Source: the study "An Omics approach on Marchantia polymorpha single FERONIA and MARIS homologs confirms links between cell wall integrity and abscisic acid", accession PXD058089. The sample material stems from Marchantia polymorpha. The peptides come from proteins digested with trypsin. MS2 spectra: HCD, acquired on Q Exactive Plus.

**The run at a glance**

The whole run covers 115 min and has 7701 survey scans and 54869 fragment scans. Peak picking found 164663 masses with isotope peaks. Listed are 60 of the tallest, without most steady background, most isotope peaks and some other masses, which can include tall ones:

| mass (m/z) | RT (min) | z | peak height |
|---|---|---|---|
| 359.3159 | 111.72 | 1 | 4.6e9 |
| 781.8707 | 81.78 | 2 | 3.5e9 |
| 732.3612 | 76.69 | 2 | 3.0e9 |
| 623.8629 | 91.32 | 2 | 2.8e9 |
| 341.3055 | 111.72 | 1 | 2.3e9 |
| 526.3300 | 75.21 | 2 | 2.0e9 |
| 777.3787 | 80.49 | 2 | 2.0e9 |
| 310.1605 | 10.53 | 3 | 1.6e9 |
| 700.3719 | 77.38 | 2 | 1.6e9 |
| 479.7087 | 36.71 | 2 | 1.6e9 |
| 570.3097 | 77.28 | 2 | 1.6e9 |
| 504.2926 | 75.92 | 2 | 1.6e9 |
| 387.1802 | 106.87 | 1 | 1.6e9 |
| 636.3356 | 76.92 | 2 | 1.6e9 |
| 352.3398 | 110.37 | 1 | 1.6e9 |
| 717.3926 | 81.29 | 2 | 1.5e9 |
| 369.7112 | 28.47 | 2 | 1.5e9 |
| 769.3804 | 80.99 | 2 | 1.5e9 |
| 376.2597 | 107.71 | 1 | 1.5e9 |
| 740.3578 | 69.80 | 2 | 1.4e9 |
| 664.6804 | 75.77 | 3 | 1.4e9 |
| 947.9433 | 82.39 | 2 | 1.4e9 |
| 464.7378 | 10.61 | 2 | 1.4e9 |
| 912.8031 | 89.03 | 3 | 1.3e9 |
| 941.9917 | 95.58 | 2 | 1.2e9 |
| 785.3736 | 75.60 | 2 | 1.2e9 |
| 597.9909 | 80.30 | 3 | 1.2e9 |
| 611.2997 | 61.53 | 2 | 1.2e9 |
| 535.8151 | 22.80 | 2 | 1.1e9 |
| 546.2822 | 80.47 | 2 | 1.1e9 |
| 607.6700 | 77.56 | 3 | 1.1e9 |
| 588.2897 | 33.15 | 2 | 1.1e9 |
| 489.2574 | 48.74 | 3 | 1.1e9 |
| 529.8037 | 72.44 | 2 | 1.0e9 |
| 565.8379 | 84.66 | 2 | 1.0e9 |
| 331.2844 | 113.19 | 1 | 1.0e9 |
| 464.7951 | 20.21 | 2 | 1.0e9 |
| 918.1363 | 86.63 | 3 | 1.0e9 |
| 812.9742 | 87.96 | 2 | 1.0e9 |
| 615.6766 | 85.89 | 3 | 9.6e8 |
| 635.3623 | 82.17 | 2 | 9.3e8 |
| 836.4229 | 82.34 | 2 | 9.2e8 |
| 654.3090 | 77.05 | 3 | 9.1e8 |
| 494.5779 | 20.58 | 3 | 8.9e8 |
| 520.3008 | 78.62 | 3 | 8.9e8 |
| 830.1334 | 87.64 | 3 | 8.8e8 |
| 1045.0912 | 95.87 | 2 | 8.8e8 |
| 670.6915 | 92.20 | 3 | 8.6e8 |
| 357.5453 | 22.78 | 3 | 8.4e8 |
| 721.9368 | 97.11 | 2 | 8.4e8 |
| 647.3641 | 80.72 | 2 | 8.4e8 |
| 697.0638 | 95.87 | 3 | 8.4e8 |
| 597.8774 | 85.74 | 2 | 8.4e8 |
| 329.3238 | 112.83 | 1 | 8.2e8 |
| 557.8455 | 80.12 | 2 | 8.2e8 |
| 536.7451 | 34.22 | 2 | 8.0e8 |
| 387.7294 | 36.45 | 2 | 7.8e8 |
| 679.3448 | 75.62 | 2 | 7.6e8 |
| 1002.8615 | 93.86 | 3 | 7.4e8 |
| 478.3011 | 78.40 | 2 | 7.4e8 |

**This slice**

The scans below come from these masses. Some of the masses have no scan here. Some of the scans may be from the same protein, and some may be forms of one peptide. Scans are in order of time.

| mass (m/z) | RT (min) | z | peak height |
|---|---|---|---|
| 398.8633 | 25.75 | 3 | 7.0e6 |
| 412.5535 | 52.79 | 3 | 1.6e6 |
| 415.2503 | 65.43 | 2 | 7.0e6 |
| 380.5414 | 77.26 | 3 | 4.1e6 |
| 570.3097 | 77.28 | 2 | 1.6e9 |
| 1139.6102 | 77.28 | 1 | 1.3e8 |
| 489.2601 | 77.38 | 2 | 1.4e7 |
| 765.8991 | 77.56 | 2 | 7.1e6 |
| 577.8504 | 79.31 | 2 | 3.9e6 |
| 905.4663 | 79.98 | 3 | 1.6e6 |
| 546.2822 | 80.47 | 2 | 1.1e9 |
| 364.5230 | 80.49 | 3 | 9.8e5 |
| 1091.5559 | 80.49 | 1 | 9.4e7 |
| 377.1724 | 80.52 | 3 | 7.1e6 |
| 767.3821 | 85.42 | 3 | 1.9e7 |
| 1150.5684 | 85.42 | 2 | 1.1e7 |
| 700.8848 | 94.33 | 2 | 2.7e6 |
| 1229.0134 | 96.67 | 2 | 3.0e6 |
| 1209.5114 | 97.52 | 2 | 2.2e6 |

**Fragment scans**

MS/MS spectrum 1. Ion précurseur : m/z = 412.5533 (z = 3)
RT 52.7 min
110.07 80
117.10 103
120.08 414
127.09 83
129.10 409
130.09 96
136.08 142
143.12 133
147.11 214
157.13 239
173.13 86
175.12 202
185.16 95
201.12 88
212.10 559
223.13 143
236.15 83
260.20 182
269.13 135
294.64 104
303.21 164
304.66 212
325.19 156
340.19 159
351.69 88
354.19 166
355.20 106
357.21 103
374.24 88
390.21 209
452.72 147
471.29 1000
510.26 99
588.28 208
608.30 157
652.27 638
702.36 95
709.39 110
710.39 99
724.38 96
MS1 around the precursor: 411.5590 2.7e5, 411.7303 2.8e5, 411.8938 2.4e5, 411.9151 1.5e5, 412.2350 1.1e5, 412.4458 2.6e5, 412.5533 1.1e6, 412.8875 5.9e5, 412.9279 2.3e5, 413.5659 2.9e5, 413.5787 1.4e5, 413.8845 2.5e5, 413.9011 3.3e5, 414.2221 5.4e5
Sequences that fit:
  KNFM(+15.99)DLPNIK (very high, 99%)
From: Ribulose bisphosphate carboxylase/oxygenase activase, chloroplastic (AXG93_3242s1460, A0A176WIP6)
Annotated peaks: 147.11 = y(1), 260.20 = y(2), 374.24 = y(3), 471.29 = y(4), 236.15 = y(4) 2+, 390.21 = b(3), 269.13 = b(4) 2+, 652.27 = b(5), 129.10 = y(1)-H2O, 130.09 = y(1)-NH3, 357.21 = y(3)-NH3, 588.28 = b(5)-CH4SO, 212.10 = int. PN, 325.19 = int. LPN, 120.08 = immonium F

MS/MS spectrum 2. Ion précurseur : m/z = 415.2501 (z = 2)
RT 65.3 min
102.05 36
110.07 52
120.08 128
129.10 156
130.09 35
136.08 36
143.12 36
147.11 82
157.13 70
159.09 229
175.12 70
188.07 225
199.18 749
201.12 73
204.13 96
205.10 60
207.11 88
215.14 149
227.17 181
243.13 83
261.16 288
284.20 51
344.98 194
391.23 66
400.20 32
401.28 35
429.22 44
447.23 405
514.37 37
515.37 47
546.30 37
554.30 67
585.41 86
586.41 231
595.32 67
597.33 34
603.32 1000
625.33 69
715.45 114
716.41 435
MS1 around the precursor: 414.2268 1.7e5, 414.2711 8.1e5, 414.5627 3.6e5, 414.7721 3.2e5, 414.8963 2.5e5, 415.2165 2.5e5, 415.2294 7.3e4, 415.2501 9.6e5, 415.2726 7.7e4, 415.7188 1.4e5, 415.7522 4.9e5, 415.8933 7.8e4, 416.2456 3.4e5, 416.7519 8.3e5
Sequences that fit:
  ILGVWGGK (very high, 99%)
From: Ribulose bisphosphate carboxylase/oxygenase activase, chloroplastic (AXG93_3242s1460, A0A176WIP6)
Annotated peaks: 147.11 = y(1), 204.13 = y(2), 261.16 = y(3), 447.23 = y(4), 546.30 = y(5), 603.32 = y(6), 716.41 = y(7), 227.17 = b(2), 284.20 = b(3), 129.10 = y(1)-H2O, 130.09 = y(1)-NH3, 429.22 = y(4)-H2O, 199.18 = a(2), 400.20 = int. GVWG, 159.09 = immonium W

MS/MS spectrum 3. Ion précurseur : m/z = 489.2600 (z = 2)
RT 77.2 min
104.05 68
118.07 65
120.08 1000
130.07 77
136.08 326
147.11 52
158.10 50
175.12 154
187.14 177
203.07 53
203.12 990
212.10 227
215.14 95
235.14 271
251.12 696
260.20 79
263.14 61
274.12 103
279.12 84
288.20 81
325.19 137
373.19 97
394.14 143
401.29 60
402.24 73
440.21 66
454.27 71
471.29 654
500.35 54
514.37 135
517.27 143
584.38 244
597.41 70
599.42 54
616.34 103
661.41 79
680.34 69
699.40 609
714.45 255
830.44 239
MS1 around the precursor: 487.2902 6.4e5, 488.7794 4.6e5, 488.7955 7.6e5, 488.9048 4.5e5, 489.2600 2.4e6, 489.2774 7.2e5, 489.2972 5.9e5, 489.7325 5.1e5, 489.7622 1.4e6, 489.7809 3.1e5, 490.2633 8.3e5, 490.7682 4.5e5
Against scan 1, this peptide measures about 258.13 Da lighter. Recurring here: scan 1's y(1), y(2) and y(4). Shifted by that mass: that scan's b(5) to 394.14 (b(3) here).
Sequences that fit:
  FMDLPNIK (very high, 99%)
From: Ribulose bisphosphate carboxylase/oxygenase activase, chloroplastic (AXG93_3242s1460, A0A176WIP6)
Annotated peaks: 147.11 = y(1), 260.20 = y(2), 471.29 = y(4), 584.38 = y(5), 699.40 = y(6), 830.44 = y(7), 279.12 = b(2), 394.14 = b(3), 454.27 = y(4)-NH3, 251.12 = a(2), 212.10 = int. PN, 325.19 = int. LPN, 440.21 = int. DLPN, 104.05 = immonium M, 120.08 = immonium F

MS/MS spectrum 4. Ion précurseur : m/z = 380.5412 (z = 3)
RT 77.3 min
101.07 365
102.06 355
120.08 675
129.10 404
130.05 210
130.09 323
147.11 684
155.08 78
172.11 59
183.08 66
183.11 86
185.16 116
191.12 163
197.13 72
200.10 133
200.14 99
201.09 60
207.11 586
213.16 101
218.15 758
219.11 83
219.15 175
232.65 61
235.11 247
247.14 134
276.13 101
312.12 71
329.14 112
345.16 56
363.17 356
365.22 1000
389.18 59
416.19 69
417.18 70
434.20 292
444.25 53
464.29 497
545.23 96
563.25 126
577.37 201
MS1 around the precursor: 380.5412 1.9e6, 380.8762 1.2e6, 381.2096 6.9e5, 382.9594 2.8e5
Sequences that fit:
  SFQAELVFAK (very high, 99%)
From: Ribulose bisphosphate carboxylase/oxygenase activase, chloroplastic (AXG93_3242s1460, A0A176WIP6)
Annotated peaks: 147.11 = y(1), 218.15 = y(2), 365.22 = y(3), 183.11 = y(3) 2+, 464.29 = y(4), 232.65 = y(4) 2+, 577.37 = y(5), 235.11 = b(2), 363.17 = b(3), 434.20 = b(4), 563.25 = b(5), 129.10 = y(1)-H2O, 130.09 = y(1)-NH3, 200.14 = y(2)-H2O, 444.25 = y(8)-H2O 2+, 345.16 = b(3)-H2O, 416.19 = b(4)-H2O, 417.18 = b(4)-NH3, 545.23 = b(5)-H2O, 207.11 = a(2), 172.11 = int. QA-CO, 183.08 = int. AE-H2O, 185.16 = int. LV-CO, 191.12 = int. FA-CO, 200.10 = int. QA, 201.09 = int. AE, 213.16 = int. LV, 219.11 = int. FA, 219.15 = int. VF-CO, 247.14 = int. VF, 276.13 = int. FQ, 329.14 = int. QAE, 101.07 = immonium Q, 102.06 = immonium E, 120.08 = immonium F

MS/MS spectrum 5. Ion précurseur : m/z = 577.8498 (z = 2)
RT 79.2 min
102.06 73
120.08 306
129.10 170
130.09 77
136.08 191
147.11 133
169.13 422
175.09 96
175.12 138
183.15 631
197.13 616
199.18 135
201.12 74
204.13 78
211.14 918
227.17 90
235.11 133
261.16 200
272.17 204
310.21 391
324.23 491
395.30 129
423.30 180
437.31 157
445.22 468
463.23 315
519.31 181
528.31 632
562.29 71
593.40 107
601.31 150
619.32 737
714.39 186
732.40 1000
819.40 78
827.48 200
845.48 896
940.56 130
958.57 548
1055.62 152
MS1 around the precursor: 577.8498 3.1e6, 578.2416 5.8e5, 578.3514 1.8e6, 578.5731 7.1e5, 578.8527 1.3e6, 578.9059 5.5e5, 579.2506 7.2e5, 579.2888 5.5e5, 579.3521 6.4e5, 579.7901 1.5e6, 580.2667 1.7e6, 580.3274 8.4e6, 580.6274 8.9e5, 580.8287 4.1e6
Relative to scan 2, this peptide measures about 325.20 Da heavier. Recurring here: scan 2's y(1), y(2) and y(3).
Sequences that fit:
  VPLILGVW(+15.99)GGK (high, 90%)
From: Ribulose bisphosphate carboxylase/oxygenase activase, chloroplastic (AXG93_3242s1460, A0A176WIP6)
Annotated peaks: 147.11 = y(1), 204.13 = y(2), 261.16 = y(3), 463.23 = y(4), 562.29 = y(5), 619.32 = y(6), 732.40 = y(7), 845.48 = y(8), 958.57 = y(9), 1055.62 = y(10), 528.31 = y(10) 2+, 197.13 = b(2), 310.21 = b(3), 423.30 = b(4), 593.40 = b(6), 129.10 = y(1)-H2O, 130.09 = y(1)-NH3, 445.22 = y(4)-H2O, 169.13 = a(2), 395.30 = a(4), 183.15 = int. PL-CO, 199.18 = int. LI-CO, 211.14 = int. PL, 227.17 = int. LI, 324.23 = int. PLI, 437.31 = int. PLIL

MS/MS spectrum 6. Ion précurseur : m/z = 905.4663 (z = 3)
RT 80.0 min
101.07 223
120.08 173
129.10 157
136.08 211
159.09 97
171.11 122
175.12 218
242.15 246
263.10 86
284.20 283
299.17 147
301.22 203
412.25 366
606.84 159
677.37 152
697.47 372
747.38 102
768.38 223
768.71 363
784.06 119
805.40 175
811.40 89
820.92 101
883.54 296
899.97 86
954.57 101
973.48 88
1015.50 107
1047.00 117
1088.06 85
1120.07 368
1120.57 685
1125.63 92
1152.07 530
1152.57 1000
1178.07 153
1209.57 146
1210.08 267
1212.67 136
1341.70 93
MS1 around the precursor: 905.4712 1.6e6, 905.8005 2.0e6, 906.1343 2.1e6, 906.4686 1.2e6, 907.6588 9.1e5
Sequences that fit:
  LGIQPIM(+15.99)M(+15.99)SAGELESGNAGEPAKLIR (very high, 99%)
From: Ribulose bisphosphate carboxylase/oxygenase activase, chloroplastic (AXG93_3242s1460, A0A176WIP6)
Annotated peaks: 175.12 = y(1), 697.47 = y(6), 883.54 = y(8), 954.57 = y(9), 1125.63 = y(11), 1212.67 = y(12), 606.84 = y(12) 2+, 1341.70 = y(13), 820.92 = y(16) 2+, 899.97 = y(18) 2+, 973.48 = y(19) 2+, 1047.00 = y(20) 2+, 1152.07 = y(22) 2+, 171.11 = b(2), 284.20 = b(3), 412.25 = b(4), 1120.07 = y(22)-CH4SO 2+, 299.17 = int. GIQ, 101.07 = immonium Q, 1120.57 = y(22)-CH4SO 2+ isotope, 1152.57 = y(22) 2+ isotope

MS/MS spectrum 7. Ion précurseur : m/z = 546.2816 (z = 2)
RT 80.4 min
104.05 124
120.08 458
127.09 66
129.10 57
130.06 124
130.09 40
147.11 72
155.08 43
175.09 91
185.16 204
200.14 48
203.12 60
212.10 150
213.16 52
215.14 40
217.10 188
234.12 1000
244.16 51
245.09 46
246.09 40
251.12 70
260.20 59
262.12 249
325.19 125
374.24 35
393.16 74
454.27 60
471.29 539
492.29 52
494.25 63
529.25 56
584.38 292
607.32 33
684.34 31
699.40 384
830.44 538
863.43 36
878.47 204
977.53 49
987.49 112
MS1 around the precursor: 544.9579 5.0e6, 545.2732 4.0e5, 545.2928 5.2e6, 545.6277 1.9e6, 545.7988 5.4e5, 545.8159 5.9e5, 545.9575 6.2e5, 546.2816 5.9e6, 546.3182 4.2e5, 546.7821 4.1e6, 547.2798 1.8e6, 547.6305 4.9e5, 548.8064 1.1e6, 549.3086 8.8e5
Compared with scan 3, this peptide measures about 114.04 Da heavier. Recurring here: that scan's y(1), y(2), y(4), y(5), y(6) and y(7). Shifted by that mass: that scan's b(2) to 393.16 (b(3) here).
Sequences that fit:
  NFMDLPNIK (very high, 99%)
From: Ribulose bisphosphate carboxylase/oxygenase activase, chloroplastic (AXG93_3242s1460, A0A176WIP6)
Annotated peaks: 147.11 = y(1), 260.20 = y(2), 374.24 = y(3), 471.29 = y(4), 584.38 = y(5), 699.40 = y(6), 830.44 = y(7), 262.12 = b(2), 393.16 = b(3), 129.10 = y(1)-H2O, 130.09 = y(1)-NH3, 454.27 = y(4)-NH3, 245.09 = b(2)-NH3, 234.12 = a(2), 212.10 = int. PN, 325.19 = int. LPN, 104.05 = immonium M, 120.08 = immonium F

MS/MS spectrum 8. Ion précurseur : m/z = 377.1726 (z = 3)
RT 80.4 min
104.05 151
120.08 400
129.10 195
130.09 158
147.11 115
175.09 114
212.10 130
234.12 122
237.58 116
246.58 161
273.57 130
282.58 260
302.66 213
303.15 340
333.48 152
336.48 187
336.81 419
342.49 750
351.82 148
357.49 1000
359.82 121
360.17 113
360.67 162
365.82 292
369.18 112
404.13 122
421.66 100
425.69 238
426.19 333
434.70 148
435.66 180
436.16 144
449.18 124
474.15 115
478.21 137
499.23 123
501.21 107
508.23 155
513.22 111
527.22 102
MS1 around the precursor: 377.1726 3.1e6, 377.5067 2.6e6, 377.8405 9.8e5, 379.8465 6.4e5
Sequences that fit:
  NFMDLPNIK plus a calcium ion in place of two protons (+37.947 Da), site not determined (high, 90%)
From: Ribulose bisphosphate carboxylase/oxygenase activase, chloroplastic (AXG93_3242s1460, A0A176WIP6)
Annotated peaks: 147.11 = y(1), 369.18 = y(6) 2+, 434.70 = y(7) 2+, 508.23 = y(8) 2+, 129.10 = y(1)-H2O, 130.09 = y(1)-NH3, 360.17 = y(6)-H2O 2+, 360.67 = y(6)-NH3 2+, 425.69 = y(7)-H2O 2+, 426.19 = y(7)-NH3 2+, 499.23 = y(8)-H2O 2+, 234.12 = a(2), 104.05 = immonium M, 120.08 = immonium F

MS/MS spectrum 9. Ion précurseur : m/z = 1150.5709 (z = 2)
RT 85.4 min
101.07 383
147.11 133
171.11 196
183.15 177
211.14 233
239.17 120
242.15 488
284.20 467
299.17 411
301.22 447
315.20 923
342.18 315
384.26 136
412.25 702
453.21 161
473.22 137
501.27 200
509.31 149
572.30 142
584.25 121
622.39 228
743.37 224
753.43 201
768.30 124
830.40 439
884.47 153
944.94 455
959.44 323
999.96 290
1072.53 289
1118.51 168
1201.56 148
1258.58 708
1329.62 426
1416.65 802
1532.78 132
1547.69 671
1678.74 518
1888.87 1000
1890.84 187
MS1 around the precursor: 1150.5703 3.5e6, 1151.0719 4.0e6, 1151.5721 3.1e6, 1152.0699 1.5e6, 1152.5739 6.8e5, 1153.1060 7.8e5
Relative to scan 6, the neutral mass is about 414.25 Da lighter. Recurring here: scan 6's b(2), b(3) and b(4). Moved by the same mass, divided by the ion's charge: scan 6's y(22) 2+ to 944.94 (y(19) 2+ here).
Sequences that fit:
  LGIQPIMMSAGELESGNAGEPAK (very high, 99%)
From: Ribulose bisphosphate carboxylase/oxygenase activase, chloroplastic (AXG93_3242s1460, A0A176WIP6)
Annotated peaks: 147.11 = y(1), 315.20 = y(3), 501.27 = y(5), 572.30 = y(6), 743.37 = y(8), 830.40 = y(9), 959.44 = y(10), 1072.53 = y(11), 1201.56 = y(12), 1258.58 = y(13), 1329.62 = y(14), 1416.65 = y(15), 1547.69 = y(16), 1678.74 = y(17), 1888.87 = y(19), 944.94 = y(19) 2+, 171.11 = b(2), 284.20 = b(3), 412.25 = b(4), 509.31 = b(5), 622.39 = b(6), 753.43 = b(7), 884.47 = b(8), 999.96 = y(20)-H2O 2+, 384.26 = a(4), 183.15 = int. PI-CO, 211.14 = int. PI, 242.15 = int. IQ, 299.17 = int. GIQ, 342.18 = int. PIM, 473.22 = int. PIMM, 101.07 = immonium Q

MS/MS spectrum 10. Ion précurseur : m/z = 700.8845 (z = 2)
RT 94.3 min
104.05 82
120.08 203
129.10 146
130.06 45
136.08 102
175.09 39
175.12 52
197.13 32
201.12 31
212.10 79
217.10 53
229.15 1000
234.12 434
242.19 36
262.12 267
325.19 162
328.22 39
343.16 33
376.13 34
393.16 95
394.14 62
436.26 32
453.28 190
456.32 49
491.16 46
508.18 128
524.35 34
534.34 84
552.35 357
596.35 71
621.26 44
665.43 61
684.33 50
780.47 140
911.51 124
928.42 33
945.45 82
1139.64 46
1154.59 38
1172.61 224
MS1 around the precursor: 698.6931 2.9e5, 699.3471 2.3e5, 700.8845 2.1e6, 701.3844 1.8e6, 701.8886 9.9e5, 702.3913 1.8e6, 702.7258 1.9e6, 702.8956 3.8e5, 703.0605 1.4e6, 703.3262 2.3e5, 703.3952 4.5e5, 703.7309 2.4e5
Relative to scan 7, this peptide measures about 309.21 Da heavier. Recurring here: scan 7's b(2) and b(3). Moved by the same mass: that scan's y(1) to 456.32 (y(4) here), y(7) to 1139.64 (y(10) here).
Sequences that fit:
  NFMDLPNIKVPL (very high, 99%)
From: Ribulose bisphosphate carboxylase/oxygenase activase, chloroplastic (AXG93_3242s1460, A0A176WIP6)
Annotated peaks: 229.15 = y(2), 328.22 = y(3), 456.32 = y(4), 1139.64 = y(10), 262.12 = b(2), 393.16 = b(3), 508.18 = b(4), 621.26 = b(5), 945.45 = b(8), 1172.61 = b(10), 376.13 = b(3)-NH3, 491.16 = b(4)-NH3, 928.42 = b(8)-NH3, 1154.59 = b(10)-H2O, 234.12 = a(2), 197.13 = int. VP, 212.10 = int. PN, 242.19 = int. IK, 325.19 = int. LPN, 394.14 = int. FMD, 453.28 = int. PNIK, 552.35 = int. PNIKV, 104.05 = immonium M, 120.08 = immonium F

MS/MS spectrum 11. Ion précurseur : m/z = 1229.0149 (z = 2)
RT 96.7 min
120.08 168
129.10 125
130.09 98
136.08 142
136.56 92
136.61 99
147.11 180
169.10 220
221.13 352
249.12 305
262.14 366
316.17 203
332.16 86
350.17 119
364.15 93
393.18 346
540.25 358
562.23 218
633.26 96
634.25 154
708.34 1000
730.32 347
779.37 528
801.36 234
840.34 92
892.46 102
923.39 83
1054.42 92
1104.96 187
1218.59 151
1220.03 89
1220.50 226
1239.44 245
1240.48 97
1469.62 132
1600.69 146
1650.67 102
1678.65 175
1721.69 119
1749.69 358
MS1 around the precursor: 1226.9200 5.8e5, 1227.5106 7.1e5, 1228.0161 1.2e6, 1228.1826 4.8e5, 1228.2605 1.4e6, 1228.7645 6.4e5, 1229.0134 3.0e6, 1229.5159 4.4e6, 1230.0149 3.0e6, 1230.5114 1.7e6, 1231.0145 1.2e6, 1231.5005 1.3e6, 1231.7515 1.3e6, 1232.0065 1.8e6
Sequences that fit: no peptide assigned

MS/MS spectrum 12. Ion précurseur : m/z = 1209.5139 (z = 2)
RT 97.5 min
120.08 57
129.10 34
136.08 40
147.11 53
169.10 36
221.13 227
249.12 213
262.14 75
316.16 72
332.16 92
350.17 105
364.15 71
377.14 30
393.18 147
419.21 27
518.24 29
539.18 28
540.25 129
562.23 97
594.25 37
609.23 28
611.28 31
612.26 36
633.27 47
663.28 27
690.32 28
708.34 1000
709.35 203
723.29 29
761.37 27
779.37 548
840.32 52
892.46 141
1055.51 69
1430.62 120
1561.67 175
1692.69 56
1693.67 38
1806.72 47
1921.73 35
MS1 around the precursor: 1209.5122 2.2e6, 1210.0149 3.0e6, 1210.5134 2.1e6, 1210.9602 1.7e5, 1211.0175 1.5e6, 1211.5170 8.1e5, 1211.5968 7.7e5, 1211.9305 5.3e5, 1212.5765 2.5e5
Sequences that fit:
  TFTFDNMMN(-17.03)DYYIAPAFMDK (moderate, 70%)
From: Ribulose bisphosphate carboxylase/oxygenase activase, chloroplastic (AXG93_3242s1460, A0A176WIP6), if the peptide is right
Annotated peaks: 147.11 = y(1), 262.14 = y(2), 393.18 = y(3), 540.25 = y(4), 611.28 = y(5), 708.34 = y(6), 779.37 = y(7), 892.46 = y(8), 1055.51 = y(9), 1430.62 = y(12), 1561.67 = y(13), 1692.69 = y(14), 249.12 = b(2), 350.17 = b(3), 612.26 = b(5), 129.10 = y(1)-H2O, 690.32 = y(6)-H2O, 761.37 = y(7)-H2O, 332.16 = b(3)-H2O, 594.25 = b(5)-H2O, 840.32 = b(7)-NH3, 221.13 = a(2), 169.10 = int. AP, 316.16 = int. PAF, 364.15 = int. TFD, 377.14 = int. FDN, 539.18 = int. N(-17.03)DYY, 562.23 = int. PAFMD, 120.08 = immonium F, 136.08 = immonium Y

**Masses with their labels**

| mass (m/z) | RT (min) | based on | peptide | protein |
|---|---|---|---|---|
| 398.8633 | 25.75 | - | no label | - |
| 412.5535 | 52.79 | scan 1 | KNFM(+15.99)DLPNIK | Ribulose bisphosphate carboxylase/oxygenase activase, chloroplastic (A0A176WIP6) |
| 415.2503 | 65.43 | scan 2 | ILGVWGGK | Ribulose bisphosphate carboxylase/oxygenase activase, chloroplastic (A0A176WIP6) |
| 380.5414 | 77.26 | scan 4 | SFQAELVFAK | Ribulose bisphosphate carboxylase/oxygenase activase, chloroplastic (A0A176WIP6) |
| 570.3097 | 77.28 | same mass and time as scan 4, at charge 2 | SFQAELVFAK | Ribulose bisphosphate carboxylase/oxygenase activase, chloroplastic (A0A176WIP6) |
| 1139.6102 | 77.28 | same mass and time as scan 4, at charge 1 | SFQAELVFAK | Ribulose bisphosphate carboxylase/oxygenase activase, chloroplastic (A0A176WIP6) |
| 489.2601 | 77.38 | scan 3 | FMDLPNIK | Ribulose bisphosphate carboxylase/oxygenase activase, chloroplastic (A0A176WIP6) |
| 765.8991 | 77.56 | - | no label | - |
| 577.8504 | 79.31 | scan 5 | VPLILGVW(+15.99)GGK | Ribulose bisphosphate carboxylase/oxygenase activase, chloroplastic (A0A176WIP6) |
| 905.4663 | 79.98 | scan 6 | LGIQPIM(+15.99)M(+15.99)SAGELESGNAGEPAKLIR | Ribulose bisphosphate carboxylase/oxygenase activase, chloroplastic (A0A176WIP6) |
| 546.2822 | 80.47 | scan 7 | NFMDLPNIK | Ribulose bisphosphate carboxylase/oxygenase activase, chloroplastic (A0A176WIP6) |
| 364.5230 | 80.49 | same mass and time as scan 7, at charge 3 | NFMDLPNIK | Ribulose bisphosphate carboxylase/oxygenase activase, chloroplastic (A0A176WIP6) |
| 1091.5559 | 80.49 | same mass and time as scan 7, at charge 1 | NFMDLPNIK | Ribulose bisphosphate carboxylase/oxygenase activase, chloroplastic (A0A176WIP6) |
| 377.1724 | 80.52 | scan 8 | NFMDLPNIK with a calcium ion in place of two protons (+37.947 Da); the site is not settled | Ribulose bisphosphate carboxylase/oxygenase activase, chloroplastic (A0A176WIP6) |
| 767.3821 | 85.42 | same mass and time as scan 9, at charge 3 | LGIQPIMMSAGELESGNAGEPAK | Ribulose bisphosphate carboxylase/oxygenase activase, chloroplastic (A0A176WIP6) |
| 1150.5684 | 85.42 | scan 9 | LGIQPIMMSAGELESGNAGEPAK | Ribulose bisphosphate carboxylase/oxygenase activase, chloroplastic (A0A176WIP6) |
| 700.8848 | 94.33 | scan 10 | NFMDLPNIKVPL | Ribulose bisphosphate carboxylase/oxygenase activase, chloroplastic (A0A176WIP6) |
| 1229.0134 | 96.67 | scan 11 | no label | - |
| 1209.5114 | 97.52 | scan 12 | TFTFDNMMN(-17.03)DYYIAPAFMDK (uncertain) | Ribulose bisphosphate carboxylase/oxygenase activase, chloroplastic (A0A176WIP6), if the peptide is right |

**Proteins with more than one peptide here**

- Scans 1, 2, 3, 4, 5, 6, 7, 8, 9 and 10: 9 peptides of Ribulose bisphosphate carboxylase/oxygenase activase, chloroplastic (AXG93_3242s1460, A0A176WIP6). These scans cover residues 147-167 and 172-207 of its 479 residues. Scan 12 may belong here too.